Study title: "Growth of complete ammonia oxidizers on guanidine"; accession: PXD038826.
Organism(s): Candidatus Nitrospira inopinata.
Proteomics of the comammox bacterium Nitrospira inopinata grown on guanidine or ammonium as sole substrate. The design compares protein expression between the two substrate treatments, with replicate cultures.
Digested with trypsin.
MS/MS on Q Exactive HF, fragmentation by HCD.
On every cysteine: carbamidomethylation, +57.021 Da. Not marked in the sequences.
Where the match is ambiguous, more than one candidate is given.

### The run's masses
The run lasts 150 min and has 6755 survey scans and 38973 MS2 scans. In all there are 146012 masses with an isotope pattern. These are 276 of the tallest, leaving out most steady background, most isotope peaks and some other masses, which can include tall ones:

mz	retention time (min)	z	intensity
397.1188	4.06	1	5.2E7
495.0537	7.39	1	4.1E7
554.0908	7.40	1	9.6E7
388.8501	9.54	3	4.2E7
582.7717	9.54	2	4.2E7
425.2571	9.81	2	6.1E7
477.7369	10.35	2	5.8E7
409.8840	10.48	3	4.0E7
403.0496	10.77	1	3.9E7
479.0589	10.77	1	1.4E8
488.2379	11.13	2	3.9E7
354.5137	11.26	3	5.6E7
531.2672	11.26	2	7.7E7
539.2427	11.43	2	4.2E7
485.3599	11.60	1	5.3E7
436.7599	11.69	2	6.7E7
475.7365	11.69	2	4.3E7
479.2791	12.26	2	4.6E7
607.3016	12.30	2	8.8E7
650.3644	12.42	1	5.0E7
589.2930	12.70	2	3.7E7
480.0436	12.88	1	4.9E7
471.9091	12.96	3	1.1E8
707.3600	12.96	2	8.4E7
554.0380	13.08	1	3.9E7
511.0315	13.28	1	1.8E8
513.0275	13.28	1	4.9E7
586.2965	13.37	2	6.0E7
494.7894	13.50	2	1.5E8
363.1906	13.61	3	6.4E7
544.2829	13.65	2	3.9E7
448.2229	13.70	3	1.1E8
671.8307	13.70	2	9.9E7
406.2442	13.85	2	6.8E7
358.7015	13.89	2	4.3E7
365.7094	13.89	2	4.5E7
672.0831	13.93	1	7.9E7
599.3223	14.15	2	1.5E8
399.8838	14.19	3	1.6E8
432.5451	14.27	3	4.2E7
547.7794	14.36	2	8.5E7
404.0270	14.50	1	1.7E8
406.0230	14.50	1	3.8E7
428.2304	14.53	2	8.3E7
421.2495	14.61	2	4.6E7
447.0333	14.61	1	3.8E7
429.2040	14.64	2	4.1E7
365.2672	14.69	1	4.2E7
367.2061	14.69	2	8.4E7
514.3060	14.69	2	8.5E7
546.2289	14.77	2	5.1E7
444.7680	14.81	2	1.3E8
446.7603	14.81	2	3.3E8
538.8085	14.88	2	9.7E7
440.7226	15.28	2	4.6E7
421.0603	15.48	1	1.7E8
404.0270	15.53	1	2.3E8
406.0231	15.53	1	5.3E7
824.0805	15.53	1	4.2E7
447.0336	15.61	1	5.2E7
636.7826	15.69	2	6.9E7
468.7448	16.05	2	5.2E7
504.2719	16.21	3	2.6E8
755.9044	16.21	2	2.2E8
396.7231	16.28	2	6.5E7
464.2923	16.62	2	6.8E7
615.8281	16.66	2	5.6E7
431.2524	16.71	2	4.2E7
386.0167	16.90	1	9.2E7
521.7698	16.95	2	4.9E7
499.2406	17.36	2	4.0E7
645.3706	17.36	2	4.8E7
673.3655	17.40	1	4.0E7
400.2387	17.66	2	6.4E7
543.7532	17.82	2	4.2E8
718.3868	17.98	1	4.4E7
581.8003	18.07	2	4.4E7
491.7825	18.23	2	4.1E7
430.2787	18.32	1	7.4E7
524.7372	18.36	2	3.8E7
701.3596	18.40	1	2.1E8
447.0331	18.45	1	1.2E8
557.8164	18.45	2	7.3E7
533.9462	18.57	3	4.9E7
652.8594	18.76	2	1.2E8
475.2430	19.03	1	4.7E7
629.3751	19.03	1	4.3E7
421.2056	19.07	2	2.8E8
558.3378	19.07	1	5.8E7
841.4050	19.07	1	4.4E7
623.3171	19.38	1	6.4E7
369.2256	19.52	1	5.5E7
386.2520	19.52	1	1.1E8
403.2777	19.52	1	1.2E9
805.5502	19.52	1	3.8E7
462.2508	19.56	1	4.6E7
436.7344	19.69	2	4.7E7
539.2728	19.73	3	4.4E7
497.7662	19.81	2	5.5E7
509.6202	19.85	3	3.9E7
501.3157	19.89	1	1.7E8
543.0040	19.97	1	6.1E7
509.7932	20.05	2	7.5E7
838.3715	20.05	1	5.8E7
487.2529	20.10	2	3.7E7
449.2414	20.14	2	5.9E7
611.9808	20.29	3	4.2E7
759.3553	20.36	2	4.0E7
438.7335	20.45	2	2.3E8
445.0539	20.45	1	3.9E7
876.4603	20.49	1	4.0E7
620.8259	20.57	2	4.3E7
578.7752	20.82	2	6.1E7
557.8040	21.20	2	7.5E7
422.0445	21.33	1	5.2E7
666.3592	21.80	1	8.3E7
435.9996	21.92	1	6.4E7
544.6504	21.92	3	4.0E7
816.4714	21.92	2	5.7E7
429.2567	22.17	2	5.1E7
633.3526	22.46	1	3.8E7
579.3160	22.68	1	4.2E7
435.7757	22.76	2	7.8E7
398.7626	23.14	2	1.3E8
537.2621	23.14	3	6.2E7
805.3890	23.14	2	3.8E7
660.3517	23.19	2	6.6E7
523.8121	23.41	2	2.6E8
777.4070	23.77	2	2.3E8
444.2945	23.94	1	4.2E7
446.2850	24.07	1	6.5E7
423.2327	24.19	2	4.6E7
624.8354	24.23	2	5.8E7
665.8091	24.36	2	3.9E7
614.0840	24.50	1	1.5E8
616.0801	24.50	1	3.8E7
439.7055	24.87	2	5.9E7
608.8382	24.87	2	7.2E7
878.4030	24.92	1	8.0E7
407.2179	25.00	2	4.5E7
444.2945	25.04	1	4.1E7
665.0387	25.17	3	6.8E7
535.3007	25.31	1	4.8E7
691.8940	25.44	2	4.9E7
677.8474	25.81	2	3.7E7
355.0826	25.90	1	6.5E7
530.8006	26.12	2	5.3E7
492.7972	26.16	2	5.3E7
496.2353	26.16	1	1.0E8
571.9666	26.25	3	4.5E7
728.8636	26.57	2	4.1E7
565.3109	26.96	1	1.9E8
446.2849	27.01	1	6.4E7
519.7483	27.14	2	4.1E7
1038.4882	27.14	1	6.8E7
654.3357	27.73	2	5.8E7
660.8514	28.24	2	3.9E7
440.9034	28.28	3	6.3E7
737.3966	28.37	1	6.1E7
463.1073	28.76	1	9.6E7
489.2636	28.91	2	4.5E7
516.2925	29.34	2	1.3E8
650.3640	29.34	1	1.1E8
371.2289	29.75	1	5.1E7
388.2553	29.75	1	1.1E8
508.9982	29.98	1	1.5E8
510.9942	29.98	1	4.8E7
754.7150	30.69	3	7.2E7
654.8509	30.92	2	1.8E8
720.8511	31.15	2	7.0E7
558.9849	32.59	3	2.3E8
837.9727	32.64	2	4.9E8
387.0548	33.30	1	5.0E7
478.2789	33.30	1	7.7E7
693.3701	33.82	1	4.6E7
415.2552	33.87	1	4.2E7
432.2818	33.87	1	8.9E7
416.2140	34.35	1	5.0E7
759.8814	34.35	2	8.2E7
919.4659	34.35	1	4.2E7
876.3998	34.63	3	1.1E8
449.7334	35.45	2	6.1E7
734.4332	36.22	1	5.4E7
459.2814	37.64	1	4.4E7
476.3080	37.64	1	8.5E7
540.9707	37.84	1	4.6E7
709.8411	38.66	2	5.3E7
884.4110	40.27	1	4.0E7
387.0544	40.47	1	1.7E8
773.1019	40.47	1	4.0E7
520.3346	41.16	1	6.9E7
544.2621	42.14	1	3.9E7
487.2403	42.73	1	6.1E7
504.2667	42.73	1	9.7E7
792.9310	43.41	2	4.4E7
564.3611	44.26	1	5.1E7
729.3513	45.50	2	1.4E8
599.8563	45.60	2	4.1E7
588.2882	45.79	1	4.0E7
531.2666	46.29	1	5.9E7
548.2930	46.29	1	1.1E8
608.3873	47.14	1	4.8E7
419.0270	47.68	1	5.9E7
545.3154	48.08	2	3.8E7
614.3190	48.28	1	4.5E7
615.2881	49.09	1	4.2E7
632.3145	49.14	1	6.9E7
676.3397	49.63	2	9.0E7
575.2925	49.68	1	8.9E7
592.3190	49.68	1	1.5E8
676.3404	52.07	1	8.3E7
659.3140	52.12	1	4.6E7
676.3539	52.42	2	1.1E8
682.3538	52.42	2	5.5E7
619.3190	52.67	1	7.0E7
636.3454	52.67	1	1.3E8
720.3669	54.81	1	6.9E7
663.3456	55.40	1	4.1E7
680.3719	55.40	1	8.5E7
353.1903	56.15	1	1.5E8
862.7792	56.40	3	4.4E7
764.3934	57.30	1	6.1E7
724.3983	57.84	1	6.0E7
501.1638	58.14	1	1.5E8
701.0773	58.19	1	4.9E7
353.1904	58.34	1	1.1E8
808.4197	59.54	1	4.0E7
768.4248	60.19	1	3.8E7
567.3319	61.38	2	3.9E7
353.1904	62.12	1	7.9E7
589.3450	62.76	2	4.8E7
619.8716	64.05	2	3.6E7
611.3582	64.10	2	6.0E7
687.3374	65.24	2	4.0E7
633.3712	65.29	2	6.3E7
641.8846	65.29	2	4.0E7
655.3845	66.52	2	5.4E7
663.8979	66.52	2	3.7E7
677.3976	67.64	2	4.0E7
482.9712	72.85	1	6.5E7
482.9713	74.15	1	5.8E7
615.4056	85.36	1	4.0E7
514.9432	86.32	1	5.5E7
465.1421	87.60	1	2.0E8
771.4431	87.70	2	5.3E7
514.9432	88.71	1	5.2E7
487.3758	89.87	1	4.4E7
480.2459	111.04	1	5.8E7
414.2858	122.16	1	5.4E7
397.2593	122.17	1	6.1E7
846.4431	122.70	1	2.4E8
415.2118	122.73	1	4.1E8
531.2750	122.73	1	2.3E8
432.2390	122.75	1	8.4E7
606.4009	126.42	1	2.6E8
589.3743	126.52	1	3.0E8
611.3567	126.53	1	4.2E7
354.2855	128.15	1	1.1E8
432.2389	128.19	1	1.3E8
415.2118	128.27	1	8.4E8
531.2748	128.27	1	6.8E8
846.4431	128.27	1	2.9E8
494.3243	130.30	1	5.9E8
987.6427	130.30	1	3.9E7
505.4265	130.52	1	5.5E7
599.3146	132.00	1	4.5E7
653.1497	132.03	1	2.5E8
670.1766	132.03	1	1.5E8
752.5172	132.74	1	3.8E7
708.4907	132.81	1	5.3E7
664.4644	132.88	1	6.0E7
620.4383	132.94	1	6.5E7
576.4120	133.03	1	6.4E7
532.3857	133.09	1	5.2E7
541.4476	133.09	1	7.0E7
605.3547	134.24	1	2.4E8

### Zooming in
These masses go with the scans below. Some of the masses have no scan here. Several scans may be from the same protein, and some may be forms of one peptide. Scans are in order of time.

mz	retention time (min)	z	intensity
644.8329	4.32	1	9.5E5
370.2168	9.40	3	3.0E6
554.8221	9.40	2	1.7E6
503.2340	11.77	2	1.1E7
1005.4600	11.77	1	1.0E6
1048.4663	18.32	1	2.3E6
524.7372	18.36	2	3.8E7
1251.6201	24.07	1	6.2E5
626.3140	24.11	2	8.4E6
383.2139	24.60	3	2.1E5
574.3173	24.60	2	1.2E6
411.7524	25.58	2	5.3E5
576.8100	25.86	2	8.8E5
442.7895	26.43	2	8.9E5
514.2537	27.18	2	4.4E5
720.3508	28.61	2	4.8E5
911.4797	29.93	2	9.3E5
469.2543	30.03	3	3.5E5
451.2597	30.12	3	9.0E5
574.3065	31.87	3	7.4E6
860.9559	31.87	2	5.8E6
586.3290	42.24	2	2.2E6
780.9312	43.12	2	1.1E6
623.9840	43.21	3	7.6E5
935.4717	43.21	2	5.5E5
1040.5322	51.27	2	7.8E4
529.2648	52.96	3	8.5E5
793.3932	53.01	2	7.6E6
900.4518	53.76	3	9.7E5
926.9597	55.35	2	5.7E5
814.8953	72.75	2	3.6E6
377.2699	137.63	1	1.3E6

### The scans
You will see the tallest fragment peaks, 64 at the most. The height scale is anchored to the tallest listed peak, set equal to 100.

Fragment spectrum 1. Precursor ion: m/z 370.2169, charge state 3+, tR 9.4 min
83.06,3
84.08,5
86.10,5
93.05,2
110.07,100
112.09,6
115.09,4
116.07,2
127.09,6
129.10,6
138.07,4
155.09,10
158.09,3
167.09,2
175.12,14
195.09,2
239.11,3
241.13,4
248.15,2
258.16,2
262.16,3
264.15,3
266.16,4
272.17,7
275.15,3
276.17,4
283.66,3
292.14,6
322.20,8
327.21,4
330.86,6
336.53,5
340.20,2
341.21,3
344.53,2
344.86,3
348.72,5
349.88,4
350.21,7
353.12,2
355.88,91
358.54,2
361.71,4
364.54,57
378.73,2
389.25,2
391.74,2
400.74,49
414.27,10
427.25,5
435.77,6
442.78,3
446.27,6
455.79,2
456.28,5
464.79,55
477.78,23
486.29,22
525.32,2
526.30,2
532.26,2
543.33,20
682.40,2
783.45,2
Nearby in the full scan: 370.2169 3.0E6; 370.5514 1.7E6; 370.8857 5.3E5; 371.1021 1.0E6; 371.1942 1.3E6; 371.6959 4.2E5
Best match: HK[Carbamyl]TRPGLTR
ID confidence: 0.80
Lower-ranked matches: [Carbamyl]-HKTRPGLTR, 0.10
Source protein: Putative (Glutamate-ammonia-ligase) adenylyltransferase, subunit A (Modular protein) (NITINOP_1785, A0A0S4KUA4, Candidatus Nitrospira)
Assignments under the best match:
Imm-L/I	86.10
Imm-H	110.07
Imm-R-NH3	112.09
y1-NH3	158.09
y1	175.12
y2-H2O	258.16
y5++	272.17
b4-NH3++	275.15
y2	276.17
b4++	283.66
b2-NH3	292.14
parent-NH3+++	364.54
y3	389.25
y7-H2O++	391.74
y7++	400.74
y4	446.27
y8-NH3++	477.78
y8++	486.29
y5-H2O	525.32
y5-NH3	526.30
y5	543.33
y6-NH3	682.40
y7-NH3	783.45

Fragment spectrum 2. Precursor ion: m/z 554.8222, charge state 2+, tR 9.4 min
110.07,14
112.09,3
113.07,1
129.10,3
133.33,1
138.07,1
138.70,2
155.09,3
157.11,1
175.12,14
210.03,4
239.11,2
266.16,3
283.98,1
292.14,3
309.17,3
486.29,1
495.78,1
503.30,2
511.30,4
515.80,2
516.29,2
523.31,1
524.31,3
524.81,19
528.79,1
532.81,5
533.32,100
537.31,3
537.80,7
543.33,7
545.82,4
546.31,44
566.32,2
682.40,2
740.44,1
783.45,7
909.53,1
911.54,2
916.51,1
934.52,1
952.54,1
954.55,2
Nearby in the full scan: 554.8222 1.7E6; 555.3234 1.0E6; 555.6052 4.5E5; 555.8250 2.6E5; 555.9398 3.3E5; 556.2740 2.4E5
Best match: HK[Carbamyl]TRPGLTR
ID confidence: 0.40
Lower-ranked matches: none of these, 0.60
Source protein: Putative (Glutamate-ammonia-ligase) adenylyltransferase, subunit A (Modular protein) (NITINOP_1785, A0A0S4KUA4, Candidatus Nitrospira), if the peptide is right
Assignments:
Imm-H	110.07
Imm-R-NH3	112.09
y1-H2O	157.11
y1	175.12
b2-NH3	292.14
b2	309.17
y8++	486.29
y5	543.33
parent-H2O++	545.82
parent-NH3++	546.31
b4	566.32
y6-NH3	682.40
y7-NH3	783.45
b8-H2O	916.51
b8	934.52
y8-NH3	954.55

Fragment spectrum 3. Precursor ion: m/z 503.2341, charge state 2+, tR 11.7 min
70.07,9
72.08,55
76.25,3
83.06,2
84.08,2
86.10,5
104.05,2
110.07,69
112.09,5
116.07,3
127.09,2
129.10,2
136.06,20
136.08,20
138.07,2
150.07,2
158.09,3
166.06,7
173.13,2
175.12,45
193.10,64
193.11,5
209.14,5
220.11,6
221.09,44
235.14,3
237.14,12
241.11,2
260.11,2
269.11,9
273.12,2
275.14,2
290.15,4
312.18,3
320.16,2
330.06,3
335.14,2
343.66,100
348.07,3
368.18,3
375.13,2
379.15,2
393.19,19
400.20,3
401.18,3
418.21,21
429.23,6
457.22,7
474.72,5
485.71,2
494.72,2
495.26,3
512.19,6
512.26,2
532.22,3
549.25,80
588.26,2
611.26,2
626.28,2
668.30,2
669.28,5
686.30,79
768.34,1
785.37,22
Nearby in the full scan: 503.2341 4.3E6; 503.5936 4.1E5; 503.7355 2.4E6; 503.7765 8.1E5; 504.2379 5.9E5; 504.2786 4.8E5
Best match: GYVHMQDR
ID confidence: 0.99
Source protein: 2-oxoglutarate:ferredoxin oxidoredutase alpha subunit (forA, A0A0S4KPW9, Candidatus Nitrospira)
Assignments:
Imm-V	72.08
Imm-M	104.05
Imm-H	110.07
Imm-R-NH3	112.09
Imm-Y	136.08
y1-NH3	158.09
y1	175.12
a2	193.10
int VH-CO	209.14
b4-H2O++	220.11
b2	221.09
int VH	237.14
int HM-CO	241.11
int MQ	260.11
int HM	269.11
y2-NH3	273.12
y2	290.15
b3	320.16
y5-NH3++	335.14
y5++	343.66
int VHM	368.18
int MQD	375.13
y6++	393.19
y3-H2O	400.20
y3-NH3	401.18
y3	418.21
a4	429.23
b4	457.22
y7++	474.72
parent-NH3++	494.72
int HMQD	512.19
y4-NH3	532.22
y4	549.25
b5	588.26
y5-H2O	668.30
y5-NH3	669.28
y5	686.30
y6-NH3	768.34
y6	785.37

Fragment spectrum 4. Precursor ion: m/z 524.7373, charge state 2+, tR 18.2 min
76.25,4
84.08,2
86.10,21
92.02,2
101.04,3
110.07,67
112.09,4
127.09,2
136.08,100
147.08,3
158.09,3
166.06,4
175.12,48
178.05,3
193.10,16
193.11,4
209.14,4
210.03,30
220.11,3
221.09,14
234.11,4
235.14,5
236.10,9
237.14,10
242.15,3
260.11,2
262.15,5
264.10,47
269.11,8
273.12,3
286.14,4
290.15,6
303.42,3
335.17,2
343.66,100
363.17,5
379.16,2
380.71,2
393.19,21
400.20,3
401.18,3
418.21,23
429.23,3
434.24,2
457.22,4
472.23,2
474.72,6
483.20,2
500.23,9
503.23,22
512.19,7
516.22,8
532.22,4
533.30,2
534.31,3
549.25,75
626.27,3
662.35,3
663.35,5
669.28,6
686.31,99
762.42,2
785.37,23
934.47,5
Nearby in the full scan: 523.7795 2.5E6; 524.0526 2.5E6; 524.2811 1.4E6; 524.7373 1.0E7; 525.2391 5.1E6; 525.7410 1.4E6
Against scan 3, this peptide measures about 43.01 Da heavier. Recurring here: that scan's y2, y3, y4, y5, y5++, y6, y6++ and y7++. Shifted by that mass: scan 3's b2 to 264.10, b3 to 363.17, b4 to 500.23.
Best match: [Carbamyl]-GYVHMQDR
ID confidence: 0.90
Source protein: 2-oxoglutarate:ferredoxin oxidoredutase alpha subunit (forA, A0A0S4KPW9, Candidatus Nitrospira)
Assignments:
b1	101.04
Imm-H	110.07
Imm-R-NH3	112.09
Imm-Y	136.08
y1-NH3	158.09
y1	175.12
int VH-CO	209.14
a2	236.10
int VH	237.14
int MQ	260.11
b2	264.10
int HM	269.11
y2-NH3	273.12
y2	290.15
a3	335.17
y5++	343.66
b3	363.17
y6++	393.19
y3-H2O	400.20
y3-NH3	401.18
y3	418.21
a4	472.23
y7++	474.72
b4	500.23
int HMQD	512.19
parent-NH3++	516.22
y4-NH3	532.22
y4	549.25
y5-NH3	669.28
y5	686.31
y6	785.37

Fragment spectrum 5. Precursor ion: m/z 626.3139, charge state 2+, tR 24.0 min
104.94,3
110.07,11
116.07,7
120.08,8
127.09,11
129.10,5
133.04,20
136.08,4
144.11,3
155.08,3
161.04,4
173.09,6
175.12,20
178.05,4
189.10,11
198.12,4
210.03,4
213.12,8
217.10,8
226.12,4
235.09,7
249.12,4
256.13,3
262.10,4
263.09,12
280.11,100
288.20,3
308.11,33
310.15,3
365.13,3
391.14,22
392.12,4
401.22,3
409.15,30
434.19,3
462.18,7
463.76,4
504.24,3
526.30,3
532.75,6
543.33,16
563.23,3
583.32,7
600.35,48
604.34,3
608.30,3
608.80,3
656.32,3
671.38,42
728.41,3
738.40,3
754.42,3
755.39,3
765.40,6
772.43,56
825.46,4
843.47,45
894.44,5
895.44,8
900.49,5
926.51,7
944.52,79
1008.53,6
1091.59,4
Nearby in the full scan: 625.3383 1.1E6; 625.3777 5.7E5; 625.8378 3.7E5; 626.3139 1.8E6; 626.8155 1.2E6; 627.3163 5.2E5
Best match: CFTATAGPGTLR
ID confidence: 0.99
Source protein: 2-oxoglutarate:ferredoxin oxidoredutase alpha subunit (forA, A0A0S4KPW9, Candidatus Nitrospira)
Assignments:
Imm-F	120.08
int GP-CO	127.09
a1	133.04
int GP	155.08
int TA	173.09
y1	175.12
int AGP	226.12
int FT	249.12
int PGT	256.13
a2	280.11
y2	288.20
b2	308.11
b3-H2O	391.14
b3	409.15
b4-H2O	462.18
y10-H2O++	463.76
y5-NH3	526.30
y5	543.33
b5-H2O	563.23
y6-NH3	583.32
y6	600.35
y7	671.38
y8-H2O	754.42
y8	772.43
y9-H2O	825.46
y9	843.47
y10-H2O	926.51
y10	944.52
y11	1091.59

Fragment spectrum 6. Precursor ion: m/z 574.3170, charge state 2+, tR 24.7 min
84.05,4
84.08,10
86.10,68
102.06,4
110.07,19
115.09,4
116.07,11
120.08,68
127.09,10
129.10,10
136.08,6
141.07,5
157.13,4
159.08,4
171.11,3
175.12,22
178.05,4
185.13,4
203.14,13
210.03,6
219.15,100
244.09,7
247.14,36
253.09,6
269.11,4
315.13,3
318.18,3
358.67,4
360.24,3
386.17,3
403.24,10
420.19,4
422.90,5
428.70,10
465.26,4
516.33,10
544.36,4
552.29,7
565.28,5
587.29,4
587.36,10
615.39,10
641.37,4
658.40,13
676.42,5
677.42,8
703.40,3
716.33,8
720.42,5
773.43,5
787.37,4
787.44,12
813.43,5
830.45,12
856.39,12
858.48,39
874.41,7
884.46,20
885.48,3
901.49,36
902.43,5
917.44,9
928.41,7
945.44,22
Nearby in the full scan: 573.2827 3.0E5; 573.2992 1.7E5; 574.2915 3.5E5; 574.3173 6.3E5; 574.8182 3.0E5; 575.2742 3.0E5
Best match: FVAGDAALGK[Carbamyl]R
ID confidence: 0.90
Source protein: Putative (Glutamate-ammonia-ligase) adenylyltransferase, subunit A (Modular protein) (NITINOP_1785, A0A0S4KUA4, Candidatus Nitrospira)
Assignments:
Imm-L/I	86.10
Imm-F	120.08
int AL-CO	157.13
int VA	171.11
y1	175.12
int AL	185.13
a2	219.15
int AGD	244.09
b2	247.14
int AGDA	315.13
b3	318.18
y3	403.24
y4	516.33
y5	587.36
y6-NH3	641.37
y6	658.40
y7	773.43
y8-NH3	813.43
y8	830.45
y9-NH3	884.46
y9	901.49

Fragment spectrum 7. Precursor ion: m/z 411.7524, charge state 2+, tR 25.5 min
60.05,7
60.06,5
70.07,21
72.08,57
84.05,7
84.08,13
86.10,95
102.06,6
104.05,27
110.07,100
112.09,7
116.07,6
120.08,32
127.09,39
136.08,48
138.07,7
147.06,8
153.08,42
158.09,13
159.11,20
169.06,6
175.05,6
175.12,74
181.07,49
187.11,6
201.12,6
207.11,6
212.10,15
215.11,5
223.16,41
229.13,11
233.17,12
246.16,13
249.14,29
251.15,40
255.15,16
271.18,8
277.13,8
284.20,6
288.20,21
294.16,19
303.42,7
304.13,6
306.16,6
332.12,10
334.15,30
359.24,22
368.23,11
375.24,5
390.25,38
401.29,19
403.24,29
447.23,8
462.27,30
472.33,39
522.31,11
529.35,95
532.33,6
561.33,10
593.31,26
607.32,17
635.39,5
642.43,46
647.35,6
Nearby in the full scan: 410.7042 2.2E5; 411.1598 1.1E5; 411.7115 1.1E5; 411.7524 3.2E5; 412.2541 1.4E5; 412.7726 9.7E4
Best match: [Carbamyl]-HLGLIAR
ID confidence: 0.90
Source protein: Putative (Glutamate-ammonia-ligase) adenylyltransferase, subunit A (Modular protein) (NITINOP_1785, A0A0S4KUA4, Candidatus Nitrospira)
Assignments:
Imm-L/I	86.10
Imm-H	110.07
Imm-R-NH3	112.09
a1	153.08
y1-NH3	158.09
y1	175.12
b1	181.07
y2-NH3	229.13
y2	246.16
int LGL	284.20
b2	294.16
y3	359.24
parent-NH3++	403.24
y4	472.33
y5	529.35
y6	642.43

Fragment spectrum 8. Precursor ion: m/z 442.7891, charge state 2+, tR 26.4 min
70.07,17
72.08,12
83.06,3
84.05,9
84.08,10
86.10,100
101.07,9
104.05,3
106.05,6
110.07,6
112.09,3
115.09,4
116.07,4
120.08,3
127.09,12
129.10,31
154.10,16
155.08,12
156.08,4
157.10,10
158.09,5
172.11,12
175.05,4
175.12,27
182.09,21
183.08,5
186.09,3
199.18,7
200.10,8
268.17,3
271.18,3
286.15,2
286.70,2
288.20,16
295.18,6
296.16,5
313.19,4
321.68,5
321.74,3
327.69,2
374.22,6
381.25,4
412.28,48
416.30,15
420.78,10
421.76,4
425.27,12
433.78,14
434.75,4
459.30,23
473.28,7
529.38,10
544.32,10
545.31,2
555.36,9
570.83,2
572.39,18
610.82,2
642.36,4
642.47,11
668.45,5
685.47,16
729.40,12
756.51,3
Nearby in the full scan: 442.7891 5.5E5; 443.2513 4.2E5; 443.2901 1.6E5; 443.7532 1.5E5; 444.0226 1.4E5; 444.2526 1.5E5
Best match: QALIK[Carbamyl]LR
ID confidence: 0.90
Source protein: Putative (Glutamate-ammonia-ligase) adenylyltransferase, subunit A (Modular protein) (NITINOP_1785, A0A0S4KUA4, Candidatus Nitrospira)
Assignments:
Imm-Q-NH3	84.05
Imm-L/I	86.10
a1	101.07
Imm-R-NH3	112.09
y1-NH3	158.09
a2	172.11
y1	175.12
b2-H2O	182.09
b2-NH3	183.08
b2	200.10
y2-NH3	271.18
y4++	286.70
y2	288.20
b3-H2O	295.18
b3-NH3	296.16
b3	313.19
parent-H2O++	433.78
y3	459.30
y4-NH3	555.36
y4	572.39
y5-NH3	668.45
y5	685.47
y6	756.51

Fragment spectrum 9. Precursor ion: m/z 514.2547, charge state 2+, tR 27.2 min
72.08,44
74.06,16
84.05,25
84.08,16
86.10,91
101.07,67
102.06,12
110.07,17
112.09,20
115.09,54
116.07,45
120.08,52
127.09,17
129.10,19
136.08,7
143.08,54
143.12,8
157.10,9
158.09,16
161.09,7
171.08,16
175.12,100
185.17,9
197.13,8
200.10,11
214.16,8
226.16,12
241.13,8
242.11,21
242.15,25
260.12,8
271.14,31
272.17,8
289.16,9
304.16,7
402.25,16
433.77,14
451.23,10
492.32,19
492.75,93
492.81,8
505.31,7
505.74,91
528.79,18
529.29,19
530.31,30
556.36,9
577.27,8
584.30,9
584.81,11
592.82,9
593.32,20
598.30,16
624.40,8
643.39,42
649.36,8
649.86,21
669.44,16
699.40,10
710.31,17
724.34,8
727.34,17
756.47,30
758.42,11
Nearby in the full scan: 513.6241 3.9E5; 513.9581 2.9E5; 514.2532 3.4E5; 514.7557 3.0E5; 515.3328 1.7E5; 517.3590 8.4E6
Best match: [Carbamyl]-TREFFER
ID confidence: 0.65
Lower-ranked matches: none of these, 0.35
Source protein: Putative (Glutamate-ammonia-ligase) adenylyltransferase, subunit A (Modular protein) (NITINOP_1785, A0A0S4KUA4, Candidatus Nitrospira), if the peptide is right
Assignments:
Imm-T	74.06
Imm-E-H2O	84.05
Imm-E	102.06
Imm-R-NH3	112.09
Imm-F	120.08
y1-NH3	158.09
y1	175.12
y2	304.16
y3	451.23
parent-NH3++	505.74
b4	577.27
y4	598.30
y5-NH3	710.31
b5	724.34
y5	727.34

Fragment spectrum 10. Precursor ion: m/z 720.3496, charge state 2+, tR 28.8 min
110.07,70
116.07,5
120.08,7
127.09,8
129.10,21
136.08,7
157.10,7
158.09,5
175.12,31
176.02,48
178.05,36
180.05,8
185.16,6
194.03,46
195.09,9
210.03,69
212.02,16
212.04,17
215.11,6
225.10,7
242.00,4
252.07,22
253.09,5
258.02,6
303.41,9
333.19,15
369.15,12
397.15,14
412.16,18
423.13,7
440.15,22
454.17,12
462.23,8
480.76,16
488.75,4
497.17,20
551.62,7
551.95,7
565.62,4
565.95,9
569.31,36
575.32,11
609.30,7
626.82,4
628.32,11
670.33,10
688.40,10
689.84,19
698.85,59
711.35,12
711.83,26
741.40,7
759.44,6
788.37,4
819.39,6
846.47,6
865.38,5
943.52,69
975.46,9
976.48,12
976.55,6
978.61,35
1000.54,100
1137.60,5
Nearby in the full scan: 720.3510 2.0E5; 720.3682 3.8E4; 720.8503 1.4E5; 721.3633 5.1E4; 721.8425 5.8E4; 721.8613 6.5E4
Best match: [Carbamyl]-GSDHGPSAILEASR
ID confidence: 0.85
Lower-ranked matches: none of these, 0.15
Source protein: Agmatinase (speB, A0A0S4KNX8, Candidatus Nitrospira)
Assignments:
Imm-H	110.07
y1-NH3	158.09
y1	175.12
int HG	195.09
int DH-CO	225.10
int DH	253.09
y3	333.19
int SDHG	397.15
a4	412.16
b4	440.15
y4	462.23
b5	497.17
y11++	569.31
y5	575.32
y12++	626.82
y13++	670.33
y6	688.40
parent-H2O++	711.35
parent-NH3++	711.83
y7	759.44
y8	846.47
b9	865.38
y9	943.52
y10	1000.54
y11	1137.60

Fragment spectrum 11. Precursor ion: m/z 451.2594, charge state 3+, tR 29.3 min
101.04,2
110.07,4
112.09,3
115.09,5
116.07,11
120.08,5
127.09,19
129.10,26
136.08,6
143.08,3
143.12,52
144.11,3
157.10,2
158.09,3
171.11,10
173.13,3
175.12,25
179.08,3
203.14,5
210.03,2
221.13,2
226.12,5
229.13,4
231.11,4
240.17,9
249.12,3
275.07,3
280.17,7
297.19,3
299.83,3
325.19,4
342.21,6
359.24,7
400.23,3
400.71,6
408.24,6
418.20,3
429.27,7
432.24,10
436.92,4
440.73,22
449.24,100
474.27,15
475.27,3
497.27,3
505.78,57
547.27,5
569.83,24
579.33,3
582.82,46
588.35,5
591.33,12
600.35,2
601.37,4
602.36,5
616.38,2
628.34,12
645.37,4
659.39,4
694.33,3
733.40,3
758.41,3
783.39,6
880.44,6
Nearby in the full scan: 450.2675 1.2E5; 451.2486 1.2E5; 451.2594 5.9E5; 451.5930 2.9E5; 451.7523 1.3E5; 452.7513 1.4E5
Best match: GLK[Carbamyl]LPPRDAWR
ID confidence: 0.85
Lower-ranked matches: [Carbamyl]-GLKLPPRDAWR, 0.05
Source protein: 2-oxoglutarate:ferredoxin oxidoredutase alpha subunit (forA, A0A0S4KPW9, Candidatus Nitrospira)
Assignments under the best match:
Imm-R-NH3	112.09
a2	143.12
y1-NH3	158.09
b2	171.11
y1	175.12
b3-NH3	325.19
b3	342.21
y6++	400.71
y3	432.24
y7-NH3++	440.73
y7++	449.24
y8-NH3++	497.27
y8++	505.78
y4	547.27
y9-NH3++	582.82
y9++	591.33
y6-NH3	783.39
y7-NH3	880.44

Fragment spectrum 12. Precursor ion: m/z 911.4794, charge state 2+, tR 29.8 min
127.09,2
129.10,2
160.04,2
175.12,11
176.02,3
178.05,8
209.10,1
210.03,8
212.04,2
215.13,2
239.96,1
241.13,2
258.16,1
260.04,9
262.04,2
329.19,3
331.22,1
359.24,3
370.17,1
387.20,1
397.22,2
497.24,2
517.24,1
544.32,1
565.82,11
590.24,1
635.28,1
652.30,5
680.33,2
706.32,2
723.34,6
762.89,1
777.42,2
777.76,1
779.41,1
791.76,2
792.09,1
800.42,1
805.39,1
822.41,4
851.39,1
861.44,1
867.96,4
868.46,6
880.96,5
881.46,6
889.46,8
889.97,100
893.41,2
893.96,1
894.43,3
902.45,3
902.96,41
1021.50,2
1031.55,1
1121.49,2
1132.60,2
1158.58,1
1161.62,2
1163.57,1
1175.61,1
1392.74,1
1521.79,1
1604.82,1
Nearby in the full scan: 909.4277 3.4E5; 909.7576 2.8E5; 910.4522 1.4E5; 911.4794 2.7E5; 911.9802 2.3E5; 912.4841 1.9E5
Best match: TREFITGSEAAK[Carbamyl]EAIR
ID confidence: 0.40
Lower-ranked matches: none of these, 0.60
Source protein: 2-oxoglutarate:ferredoxin oxidoredutase alpha subunit (forA, A0A0S4KPW9, Candidatus Nitrospira), if the peptide is right
Assignments:
y1	175.12
b2-NH3	241.13
b2	258.16
y3	359.24
b3-NH3	370.17
b3	387.20
b4-NH3	517.24
parent-NH3++	902.96
b9	1021.50
y11-NH3	1158.58
b11	1163.57
y11	1175.61

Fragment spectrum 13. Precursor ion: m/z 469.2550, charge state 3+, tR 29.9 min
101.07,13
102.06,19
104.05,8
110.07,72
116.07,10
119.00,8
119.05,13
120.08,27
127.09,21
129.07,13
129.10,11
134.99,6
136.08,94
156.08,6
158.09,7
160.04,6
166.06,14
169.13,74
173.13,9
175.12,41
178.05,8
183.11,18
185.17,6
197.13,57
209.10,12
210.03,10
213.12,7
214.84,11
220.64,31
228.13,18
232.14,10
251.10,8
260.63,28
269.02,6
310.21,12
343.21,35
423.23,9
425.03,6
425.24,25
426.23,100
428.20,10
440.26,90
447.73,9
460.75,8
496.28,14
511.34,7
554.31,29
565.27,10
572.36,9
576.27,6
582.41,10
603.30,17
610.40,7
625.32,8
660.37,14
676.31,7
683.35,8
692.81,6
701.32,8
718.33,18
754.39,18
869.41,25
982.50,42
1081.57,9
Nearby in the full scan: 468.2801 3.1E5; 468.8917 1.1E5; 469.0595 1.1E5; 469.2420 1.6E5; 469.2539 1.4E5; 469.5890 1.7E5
Best match: GAVPVLDAENPPAR
ID confidence: 0.99
Source protein: 2-oxoglutarate:ferredoxin oxidoredutase alpha subunit (forA, A0A0S4KPW9, Candidatus Nitrospira)
Assignments:
a2	101.07
Imm-E	102.06
b2	129.07
y1-NH3	158.09
y1	175.12
y4++	220.64
b3	228.13
int PVL	310.21
y3	343.21
y4-NH3	423.23
int PVLD	425.24
y4	440.26
int PVLDA	496.28
y5	554.31
int PVLDAE	625.32
y6	683.35
y7	754.39
y8	869.41
y9	982.50
y10	1081.57

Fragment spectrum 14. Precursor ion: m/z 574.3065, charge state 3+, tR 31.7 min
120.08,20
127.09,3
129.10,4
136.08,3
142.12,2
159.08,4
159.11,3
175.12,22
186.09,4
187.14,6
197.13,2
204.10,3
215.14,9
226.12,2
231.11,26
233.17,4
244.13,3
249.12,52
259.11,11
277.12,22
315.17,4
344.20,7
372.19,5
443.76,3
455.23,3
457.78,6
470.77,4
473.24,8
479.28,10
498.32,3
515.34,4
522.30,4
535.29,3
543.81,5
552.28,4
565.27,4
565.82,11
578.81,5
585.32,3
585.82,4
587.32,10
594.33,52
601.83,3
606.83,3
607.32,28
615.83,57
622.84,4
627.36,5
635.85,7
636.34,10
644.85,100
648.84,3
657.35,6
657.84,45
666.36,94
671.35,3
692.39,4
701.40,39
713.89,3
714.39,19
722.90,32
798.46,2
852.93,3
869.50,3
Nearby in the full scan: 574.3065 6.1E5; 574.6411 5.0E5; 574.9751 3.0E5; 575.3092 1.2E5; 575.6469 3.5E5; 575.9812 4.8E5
Best match: EFITGSEAAK[Carbamyl]EAIRR
ID confidence: 0.90
Source protein: 2-oxoglutarate:ferredoxin oxidoredutase alpha subunit (forA, A0A0S4KPW9, Candidatus Nitrospira)
Assignments:
Imm-F	120.08
int TG	159.08
y1	175.12
int IT-CO	187.14
int IT-H2O	197.13
int IT	215.14
a2	249.12
b2-H2O	259.11
b2	277.12
b3-H2O	372.19
y7++	443.76
y8-NH3++	470.77
b4-H2O	473.24
y8++	479.28
y4-NH3	498.32
y4	515.34
y9-NH3++	535.29
y9++	543.81
y10-NH3++	578.81
y10++	587.32
y11-H2O++	606.83
y11-NH3++	607.32
y11++	615.83
y5-NH3	627.36
y12-H2O++	657.35
y12-NH3++	657.84
y12++	666.36
y13-H2O++	713.89
y13-NH3++	714.39
y13++	722.90
y6-NH3	798.46
y7-NH3	869.50

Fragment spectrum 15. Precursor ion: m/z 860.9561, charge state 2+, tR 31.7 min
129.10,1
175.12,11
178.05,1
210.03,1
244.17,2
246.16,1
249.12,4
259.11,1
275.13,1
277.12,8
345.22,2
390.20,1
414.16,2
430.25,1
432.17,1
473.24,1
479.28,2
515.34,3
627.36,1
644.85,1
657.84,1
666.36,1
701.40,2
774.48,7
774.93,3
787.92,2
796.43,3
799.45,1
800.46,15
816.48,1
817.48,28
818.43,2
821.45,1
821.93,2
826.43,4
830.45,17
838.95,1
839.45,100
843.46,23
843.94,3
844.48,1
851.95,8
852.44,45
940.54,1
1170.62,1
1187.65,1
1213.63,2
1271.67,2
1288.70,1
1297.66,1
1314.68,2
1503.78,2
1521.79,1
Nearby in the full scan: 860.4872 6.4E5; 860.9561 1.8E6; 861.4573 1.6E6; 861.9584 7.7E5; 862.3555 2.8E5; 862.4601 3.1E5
Best match: EFITGSEAAK[Carbamyl]EAIRR
ID confidence: 0.40
Lower-ranked matches: none of these, 0.60
Source protein: 2-oxoglutarate:ferredoxin oxidoredutase alpha subunit (forA, A0A0S4KPW9, Candidatus Nitrospira), if the peptide is right
Assignments:
y1	175.12
a2	249.12
b2-H2O	259.11
b2	277.12
b3	390.20
b4-H2O	473.24
y8++	479.28
y4	515.34
y5-NH3	627.36
y12-NH3++	657.84
y12++	666.36
y14-NH3++	787.92
y14++	796.43
parent-H2O++	851.95
parent-NH3++	852.44
y8-NH3	940.54
y11-NH3	1213.63
y12-NH3	1314.68

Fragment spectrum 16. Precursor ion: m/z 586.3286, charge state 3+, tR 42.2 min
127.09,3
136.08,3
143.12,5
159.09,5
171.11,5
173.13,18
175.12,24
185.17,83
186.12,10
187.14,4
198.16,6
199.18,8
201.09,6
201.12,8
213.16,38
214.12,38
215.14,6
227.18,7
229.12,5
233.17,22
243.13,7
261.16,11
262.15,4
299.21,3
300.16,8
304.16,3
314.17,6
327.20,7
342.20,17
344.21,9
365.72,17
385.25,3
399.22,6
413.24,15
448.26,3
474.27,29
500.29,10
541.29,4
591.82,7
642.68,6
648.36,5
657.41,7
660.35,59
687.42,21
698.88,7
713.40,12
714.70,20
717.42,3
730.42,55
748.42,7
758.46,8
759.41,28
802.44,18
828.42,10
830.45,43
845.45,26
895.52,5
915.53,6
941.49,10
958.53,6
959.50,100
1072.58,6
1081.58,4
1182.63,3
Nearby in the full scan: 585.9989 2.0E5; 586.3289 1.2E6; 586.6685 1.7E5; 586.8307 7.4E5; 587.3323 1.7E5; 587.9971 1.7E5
Best match: FLVTLTGEHTGALGAIR at M+1
ID confidence: 0.90
Source protein: Agmatinase (speB, A0A0S4KNX8, Candidatus Nitrospira)
Assignments:
y1	175.12
a2	233.17
b2	261.16
y9++	448.26
y11++	541.29
y12++	591.82
y13++	648.36
y7	657.41
y14++	698.88
y15++	748.42
y8	758.46
y9	895.52
y11	1081.58
y12	1182.63

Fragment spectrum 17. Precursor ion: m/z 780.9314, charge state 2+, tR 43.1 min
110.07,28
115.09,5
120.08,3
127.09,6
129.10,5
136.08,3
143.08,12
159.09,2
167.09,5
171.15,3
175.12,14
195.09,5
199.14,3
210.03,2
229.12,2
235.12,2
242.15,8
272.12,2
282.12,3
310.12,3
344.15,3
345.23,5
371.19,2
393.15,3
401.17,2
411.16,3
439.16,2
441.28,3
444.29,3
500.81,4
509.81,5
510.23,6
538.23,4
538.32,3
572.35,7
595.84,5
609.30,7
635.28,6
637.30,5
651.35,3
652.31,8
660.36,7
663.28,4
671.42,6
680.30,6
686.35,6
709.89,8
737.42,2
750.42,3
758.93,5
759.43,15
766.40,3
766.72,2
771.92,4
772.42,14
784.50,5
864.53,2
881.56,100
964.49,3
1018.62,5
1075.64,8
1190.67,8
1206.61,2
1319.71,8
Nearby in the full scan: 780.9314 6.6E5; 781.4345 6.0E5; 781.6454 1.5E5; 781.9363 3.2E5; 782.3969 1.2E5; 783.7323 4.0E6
Best match: [Carbamyl]-VVEDGHPLVQVGIR
ID confidence: 0.90
Source protein: Agmatinase (speB, A0A0S4KNX8, Candidatus Nitrospira)
Assignments:
Imm-H	110.07
a1	115.09
b1	143.08
int GH-CO	167.09
y1	175.12
int GH	195.09
int VE	229.12
int HP	235.12
b2	242.15
int DGH	310.12
int VED	344.15
y3	345.23
b3	371.19
int VEDG	401.17
int EDGH	439.16
y8++	441.28
y4	444.29
y9++	509.81
y10++	538.32
y5	572.35
y11++	595.84
y12-H2O++	651.35
a6	652.31
y12++	660.36
y6	671.42
b6	680.30
y13++	709.89
parent-H2O++	771.92
parent-NH3++	772.42
y7	784.50
y8-NH3	864.53
y8	881.56
y9	1018.62
y10	1075.64
y11	1190.67
y12	1319.71

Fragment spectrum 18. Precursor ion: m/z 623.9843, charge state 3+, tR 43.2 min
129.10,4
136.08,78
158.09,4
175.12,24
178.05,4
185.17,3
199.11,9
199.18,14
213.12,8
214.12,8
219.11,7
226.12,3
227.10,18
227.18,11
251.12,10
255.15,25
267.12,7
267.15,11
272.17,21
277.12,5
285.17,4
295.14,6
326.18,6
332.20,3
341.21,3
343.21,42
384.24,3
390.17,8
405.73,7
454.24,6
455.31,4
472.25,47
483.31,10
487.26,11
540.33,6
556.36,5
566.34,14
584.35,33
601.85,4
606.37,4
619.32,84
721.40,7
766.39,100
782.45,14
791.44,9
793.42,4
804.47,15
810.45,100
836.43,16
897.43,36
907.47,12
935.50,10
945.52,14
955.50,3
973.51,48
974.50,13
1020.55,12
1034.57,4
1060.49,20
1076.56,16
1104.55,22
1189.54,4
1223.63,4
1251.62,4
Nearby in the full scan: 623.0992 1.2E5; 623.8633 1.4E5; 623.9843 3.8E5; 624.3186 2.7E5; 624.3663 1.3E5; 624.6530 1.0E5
Best match: QRVVTPEYMFFEAPR
ID confidence: 0.99
Source protein: 2-oxoglutarate:ferredoxin oxidoredutase alpha subunit (forA, A0A0S4KPW9, Candidatus Nitrospira)
Assignments:
Imm-Y	136.08
y1-NH3	158.09
y1	175.12
int TP	199.11
int PE	227.10
y2-NH3	255.15
int FF-CO	267.15
y2	272.17
int FE	277.12
b2	285.17
int FF	295.14
y3-NH3	326.18
b6-H2O++	332.20
b6++	341.21
y3	343.21
b3	384.24
int PEY	390.17
b7++	405.73
y4-H2O	454.24
a4	455.31
y4	472.25
b4	483.31
b8++	487.26
a5	556.36
b5-H2O	566.34
b5	584.35
y5	619.32
y6	766.39
a7	782.45
b7-NH3	793.42
b7	810.45
y7	897.43
a8	945.52
b8-H2O	955.50
b8	973.51
y8	1060.49
a9	1076.56
b9	1104.55
y9	1189.54
a10	1223.63
b10	1251.62
Further peaks fit a co-eluting peptide: LILADGLAYAAR, charge 2, m/z 623.86; its peaks: b2 227.18, y7 721.40, y8 836.43, y9 907.47, y10 1020.55

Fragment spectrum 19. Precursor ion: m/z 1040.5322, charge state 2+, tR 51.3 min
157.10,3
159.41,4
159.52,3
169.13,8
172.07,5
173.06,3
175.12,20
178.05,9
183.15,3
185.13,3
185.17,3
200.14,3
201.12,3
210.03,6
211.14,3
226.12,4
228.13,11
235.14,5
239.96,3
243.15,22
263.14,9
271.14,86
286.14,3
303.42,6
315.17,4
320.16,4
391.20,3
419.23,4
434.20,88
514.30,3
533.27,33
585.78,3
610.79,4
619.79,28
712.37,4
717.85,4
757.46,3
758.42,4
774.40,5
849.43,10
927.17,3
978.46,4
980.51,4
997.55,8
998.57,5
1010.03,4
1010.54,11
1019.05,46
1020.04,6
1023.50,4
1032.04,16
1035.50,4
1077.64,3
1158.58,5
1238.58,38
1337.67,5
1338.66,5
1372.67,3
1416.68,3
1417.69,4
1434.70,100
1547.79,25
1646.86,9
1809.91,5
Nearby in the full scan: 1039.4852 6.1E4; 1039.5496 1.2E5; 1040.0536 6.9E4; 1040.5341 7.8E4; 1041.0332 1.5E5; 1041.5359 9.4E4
Best match: [Carbamyl]-AGVYVLPVPYEHTSSYVR
ID confidence: 0.90
Source protein: Agmatinase (speB, A0A0S4KNX8, Candidatus Nitrospira)
Assignments:
int GV	157.10
b2	172.07
y1	175.12
int LP-CO	183.15
int LP	211.14
int VY-CO	235.14
a3	243.15
int VY	263.14
b3	271.14
int GVY	320.16
int GVYV	419.23
b4	434.20
b5	533.27
y10-H2O++	610.79
y10++	619.79
y6	712.37
y12++	717.85
y13++	774.40
y7	849.43
y8	978.46
y10	1238.58
y12-H2O	1416.68
y12-NH3	1417.69
y12	1434.70
y13	1547.79
y14	1646.86
y15	1809.91

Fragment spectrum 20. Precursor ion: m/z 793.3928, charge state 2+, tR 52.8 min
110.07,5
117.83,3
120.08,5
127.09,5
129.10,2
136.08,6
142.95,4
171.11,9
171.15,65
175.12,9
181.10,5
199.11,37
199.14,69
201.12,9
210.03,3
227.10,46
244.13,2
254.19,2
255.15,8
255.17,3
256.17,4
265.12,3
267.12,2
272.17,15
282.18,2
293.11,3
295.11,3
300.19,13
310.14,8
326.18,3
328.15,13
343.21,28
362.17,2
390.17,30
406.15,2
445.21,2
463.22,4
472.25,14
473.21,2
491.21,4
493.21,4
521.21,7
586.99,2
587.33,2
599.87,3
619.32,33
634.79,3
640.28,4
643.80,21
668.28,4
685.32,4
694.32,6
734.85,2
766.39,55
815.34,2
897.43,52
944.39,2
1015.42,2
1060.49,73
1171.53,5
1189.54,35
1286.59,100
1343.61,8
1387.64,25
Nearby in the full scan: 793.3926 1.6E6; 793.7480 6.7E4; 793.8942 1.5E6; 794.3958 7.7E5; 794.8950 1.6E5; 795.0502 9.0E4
Against scan 18, the neutral mass is about 284.16 Da lighter. Shared peaks include scan 18's y2, y3, y4, y5, y6, y7, y8 and y9. Shifted by that mass: that scan's b4 to 199.14 (b2 here), b5 to 300.19 (b3 here).
Best match: VVTPEYMFFEAPR
ID confidence: 0.99
Source protein: 2-oxoglutarate:ferredoxin oxidoredutase alpha subunit (forA, A0A0S4KPW9, Candidatus Nitrospira)
Assignments:
Imm-F	120.08
Imm-Y	136.08
int TP-CO	171.11
a2	171.15
y1	175.12
int TP-H2O	181.10
int TP	199.11
b2	199.14
int VT	201.12
int PE	227.10
y2-NH3	255.15
int EY-CO	265.12
int YM-CO	267.12
y2	272.17
b3-H2O	282.18
int EY	293.11
int YM	295.11
b3	300.19
int TPE-H2O	310.14
y3-NH3	326.18
int TPE	328.15
y3	343.21
int PEY	390.17
int FEAP	445.21
y4	472.25
int TPEY	491.21
int PEYM	521.21
y5	619.32
y10-H2O++	634.79
y10++	643.80
int PEYMF	668.28
y11-H2O++	685.32
y11++	694.32
y12-H2O++	734.85
y6	766.39
int PEYMFF	815.34
y7	897.43
y8	1060.49
y9-H2O	1171.53
y9	1189.54
y10	1286.59
y11	1387.64

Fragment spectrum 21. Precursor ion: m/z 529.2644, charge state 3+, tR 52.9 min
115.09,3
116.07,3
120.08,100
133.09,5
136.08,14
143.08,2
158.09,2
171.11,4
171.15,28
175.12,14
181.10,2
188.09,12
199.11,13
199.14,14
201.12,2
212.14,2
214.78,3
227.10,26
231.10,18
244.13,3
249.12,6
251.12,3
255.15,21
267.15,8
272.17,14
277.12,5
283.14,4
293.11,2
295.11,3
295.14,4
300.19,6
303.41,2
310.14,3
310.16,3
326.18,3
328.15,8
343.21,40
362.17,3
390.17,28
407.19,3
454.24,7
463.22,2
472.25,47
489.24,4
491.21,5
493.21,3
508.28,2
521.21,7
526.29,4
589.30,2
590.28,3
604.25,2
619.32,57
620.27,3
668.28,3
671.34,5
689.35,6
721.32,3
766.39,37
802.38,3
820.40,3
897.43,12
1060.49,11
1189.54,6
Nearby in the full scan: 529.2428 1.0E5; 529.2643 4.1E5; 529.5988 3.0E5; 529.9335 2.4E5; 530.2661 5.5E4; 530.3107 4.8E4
Same neutral mass as scan 20, at another charge and at about the same time. Shared peaks include scan 20's y2, y3, y4, y5, y6, y7, y8 and y9.
Best match: VVTPEYMFFEAPR
ID confidence: 0.99
Source protein: 2-oxoglutarate:ferredoxin oxidoredutase alpha subunit (forA, A0A0S4KPW9, Candidatus Nitrospira)
Assignments:
Imm-F	120.08
Imm-Y	136.08
y1-NH3	158.09
int TP-CO	171.11
a2	171.15
y1	175.12
int TP-H2O	181.10
int TP	199.11
b2	199.14
int VT	201.12
int PE	227.10
int FE-CO	249.12
y2-NH3	255.15
int FF-CO	267.15
y2	272.17
int FE	277.12
int EY	293.11
int YM	295.11
int FF	295.14
b3	300.19
int TPE-H2O	310.14
y5++	310.16
y3-NH3	326.18
int TPE	328.15
y3	343.21
int PEY	390.17
y4-H2O	454.24
y11+++	463.22
y4	472.25
int TPEY	491.21
b5-H2O	508.28
int PEYM	521.21
b5	526.29
y5	619.32
int PEYMF	668.28
b6-H2O	671.34
b6	689.35
y6	766.39
b7-H2O	802.38
b7	820.40
y7	897.43
y8	1060.49
y9	1189.54

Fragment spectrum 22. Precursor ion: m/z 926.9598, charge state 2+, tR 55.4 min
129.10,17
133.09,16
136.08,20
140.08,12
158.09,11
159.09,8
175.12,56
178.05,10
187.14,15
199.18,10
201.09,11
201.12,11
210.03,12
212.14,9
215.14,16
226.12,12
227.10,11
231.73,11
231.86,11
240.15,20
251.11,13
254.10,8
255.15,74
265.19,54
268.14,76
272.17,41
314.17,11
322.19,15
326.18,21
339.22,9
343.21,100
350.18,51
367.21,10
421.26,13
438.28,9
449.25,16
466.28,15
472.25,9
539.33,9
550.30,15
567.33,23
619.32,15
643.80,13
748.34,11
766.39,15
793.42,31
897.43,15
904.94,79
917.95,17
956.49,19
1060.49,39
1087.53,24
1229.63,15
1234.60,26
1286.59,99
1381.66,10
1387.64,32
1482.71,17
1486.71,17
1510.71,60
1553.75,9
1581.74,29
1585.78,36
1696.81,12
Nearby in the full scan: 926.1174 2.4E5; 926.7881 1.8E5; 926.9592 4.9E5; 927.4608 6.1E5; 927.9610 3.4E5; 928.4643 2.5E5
Relative to scan 18, the neutral mass is about 17.03 Da lighter. The peaks in common include scan 18's y1, y2, y3, y4, y5, y6, y7 and y8. Moved by the same mass: scan 18's b2 to 268.14, b3 to 367.21, b4 to 466.28, b5 to 567.33, b7 to 793.42.
Best match: [Gln->pyro-Glu]-QRVVTPEYMFFEAPR
ID confidence: 0.99
Source protein: 2-oxoglutarate:ferredoxin oxidoredutase alpha subunit (forA, A0A0S4KPW9, Candidatus Nitrospira)
Assignments:
Imm-Y	136.08
y1-NH3	158.09
y1	175.12
int EA	201.09
int VT	201.12
int PE	227.10
a2	240.15
b2-NH3	251.11
y2-NH3	255.15
b2	268.14
y2	272.17
y3-NH3	326.18
a3	339.22
y3	343.21
b3-NH3	350.18
b3	367.21
a4	438.28
b4-NH3	449.25
b4	466.28
y4	472.25
a5	539.33
b5-NH3	550.30
b5	567.33
y5	619.32
y10++	643.80
y6	766.39
b7	793.42
y7	897.43
parent-H2O++	917.95
b8	956.49
y8	1060.49
b9	1087.53
b10	1234.60
y10	1286.59
b11	1381.66
y11	1387.64
a12	1482.71
y12	1486.71
b12	1510.71
a13	1553.75
b13	1581.74
y13	1585.78

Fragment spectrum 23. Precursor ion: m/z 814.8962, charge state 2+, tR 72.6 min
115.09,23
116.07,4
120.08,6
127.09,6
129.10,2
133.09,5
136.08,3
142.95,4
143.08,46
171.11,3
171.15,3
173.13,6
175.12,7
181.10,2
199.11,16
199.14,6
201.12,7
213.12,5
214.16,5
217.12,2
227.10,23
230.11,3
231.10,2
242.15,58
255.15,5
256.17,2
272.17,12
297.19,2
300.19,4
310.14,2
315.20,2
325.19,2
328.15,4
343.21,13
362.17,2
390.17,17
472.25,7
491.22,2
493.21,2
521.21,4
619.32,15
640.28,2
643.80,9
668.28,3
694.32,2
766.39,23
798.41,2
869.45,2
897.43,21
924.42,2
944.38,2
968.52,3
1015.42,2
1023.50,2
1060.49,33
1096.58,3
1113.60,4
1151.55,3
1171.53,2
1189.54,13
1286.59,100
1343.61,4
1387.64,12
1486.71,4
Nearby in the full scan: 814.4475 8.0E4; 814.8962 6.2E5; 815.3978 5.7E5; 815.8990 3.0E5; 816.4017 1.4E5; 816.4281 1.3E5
Relative to scan 21, this peptide measures about 43.01 Da heavier. Recurring here: scan 21's y2, y3, y4, y5, y6, y7, y8 and y9. Moved by the same mass: scan 21's b2 to 242.15.
Best match: [Carbamyl]-VVTPEYMFFEAPR
ID confidence: 0.85
Lower-ranked matches: none of these, 0.15
Source protein: 2-oxoglutarate:ferredoxin oxidoredutase alpha subunit (forA, A0A0S4KPW9, Candidatus Nitrospira)
Assignments:
a1	115.09
Imm-F	120.08
Imm-Y	136.08
b1	143.08
int TP-CO	171.11
int VT-CO	173.13
y1	175.12
int TP-H2O	181.10
int TP	199.11
int VT	201.12
a2	214.16
int PE	227.10
b2	242.15
y2-NH3	255.15
y2	272.17
int TPE-H2O	310.14
a3	315.20
b3-H2O	325.19
int TPE	328.15
y3	343.21
int PEY	390.17
y4	472.25
int TPEY	491.22
int PEYM	521.21
y5	619.32
y10++	643.80
int PEYMF	668.28
y11++	694.32
y6	766.39
y7	897.43
y8	1060.49
y9-H2O	1171.53
y9	1189.54
y11	1387.64
y12	1486.71

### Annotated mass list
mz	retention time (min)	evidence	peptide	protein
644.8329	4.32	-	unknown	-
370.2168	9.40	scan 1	HK[Carbamyl]TRPGLTR (site uncertain)	Putative (Glutamate-ammonia-ligase) adenylyltransferase, subunit A (Modular protein) (A0A0S4KUA4)
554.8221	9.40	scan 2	HK[Carbamyl]TRPGLTR (only a guess)	Putative (Glutamate-ammonia-ligase) adenylyltransferase, subunit A (Modular protein) (A0A0S4KUA4), if the peptide is right
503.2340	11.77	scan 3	GYVHMQDR	forA
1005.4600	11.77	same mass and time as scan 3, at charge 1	GYVHMQDR	forA
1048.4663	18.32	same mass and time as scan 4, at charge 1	[Carbamyl]-GYVHMQDR	forA
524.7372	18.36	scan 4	[Carbamyl]-GYVHMQDR	forA
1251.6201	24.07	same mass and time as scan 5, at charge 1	CFTATAGPGTLR	forA
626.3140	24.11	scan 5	CFTATAGPGTLR	forA
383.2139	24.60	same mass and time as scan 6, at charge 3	FVAGDAALGK[Carbamyl]R	Putative (Glutamate-ammonia-ligase) adenylyltransferase, subunit A (Modular protein) (A0A0S4KUA4)
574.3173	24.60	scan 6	FVAGDAALGK[Carbamyl]R	Putative (Glutamate-ammonia-ligase) adenylyltransferase, subunit A (Modular protein) (A0A0S4KUA4)
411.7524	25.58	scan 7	[Carbamyl]-HLGLIAR	Putative (Glutamate-ammonia-ligase) adenylyltransferase, subunit A (Modular protein) (A0A0S4KUA4)
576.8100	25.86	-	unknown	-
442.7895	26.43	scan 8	QALIK[Carbamyl]LR	Putative (Glutamate-ammonia-ligase) adenylyltransferase, subunit A (Modular protein) (A0A0S4KUA4)
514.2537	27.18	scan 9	[Carbamyl]-TREFFER (uncertain)	Putative (Glutamate-ammonia-ligase) adenylyltransferase, subunit A (Modular protein) (A0A0S4KUA4), if the peptide is right
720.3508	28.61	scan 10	[Carbamyl]-GSDHGPSAILEASR	speB
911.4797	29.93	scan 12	TREFITGSEAAK[Carbamyl]EAIR (only a guess)	forA, if the peptide is right
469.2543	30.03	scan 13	GAVPVLDAENPPAR	forA
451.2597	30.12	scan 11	GLK[Carbamyl]LPPRDAWR (site uncertain)	forA
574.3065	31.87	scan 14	EFITGSEAAK[Carbamyl]EAIRR	forA
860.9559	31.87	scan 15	EFITGSEAAK[Carbamyl]EAIRR (only a guess)	forA, if the peptide is right
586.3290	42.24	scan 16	FLVTLTGEHTGALGAIR at M+1	speB
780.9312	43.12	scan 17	[Carbamyl]-VVEDGHPLVQVGIR	speB
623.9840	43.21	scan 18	QRVVTPEYMFFEAPR	forA
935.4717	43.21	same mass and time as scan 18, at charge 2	QRVVTPEYMFFEAPR	forA
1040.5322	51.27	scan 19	[Carbamyl]-AGVYVLPVPYEHTSSYVR	speB
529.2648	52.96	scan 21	VVTPEYMFFEAPR	forA
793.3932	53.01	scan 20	VVTPEYMFFEAPR	forA
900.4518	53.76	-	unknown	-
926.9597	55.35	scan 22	[Gln->pyro-Glu]-QRVVTPEYMFFEAPR	forA
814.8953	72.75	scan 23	[Carbamyl]-VVTPEYMFFEAPR	forA
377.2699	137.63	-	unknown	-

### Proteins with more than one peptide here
- Scans 1, 6, 7 and 8: 4 peptides of Putative (Glutamate-ammonia-ligase) adenylyltransferase, subunit A (Modular protein) (NITINOP_1785, A0A0S4KUA4, Candidatus Nitrospira). These scans cover residues 50-56, 131-139 and 570-587 of its 757 residues. Scans 2 and 9 may belong here too.
- Scans 3, 4, 5, 11, 13, 14, 18, 20, 21, 22 and 23: 7 peptides of 2-oxoglutarate:ferredoxin oxidoredutase alpha subunit (forA, A0A0S4KPW9, Candidatus Nitrospira). These scans cover residues 36-50, 53-67, 123-134 and 224-256 of its 444 residues. Scans 12 and 15 may belong here too.
- Scans 10, 16, 17 and 19: 4 peptides of Agmatinase (speB, A0A0S4KNX8, Candidatus Nitrospira). These scans cover residues 27-58, 111-127 and 165-178 of its 316 residues.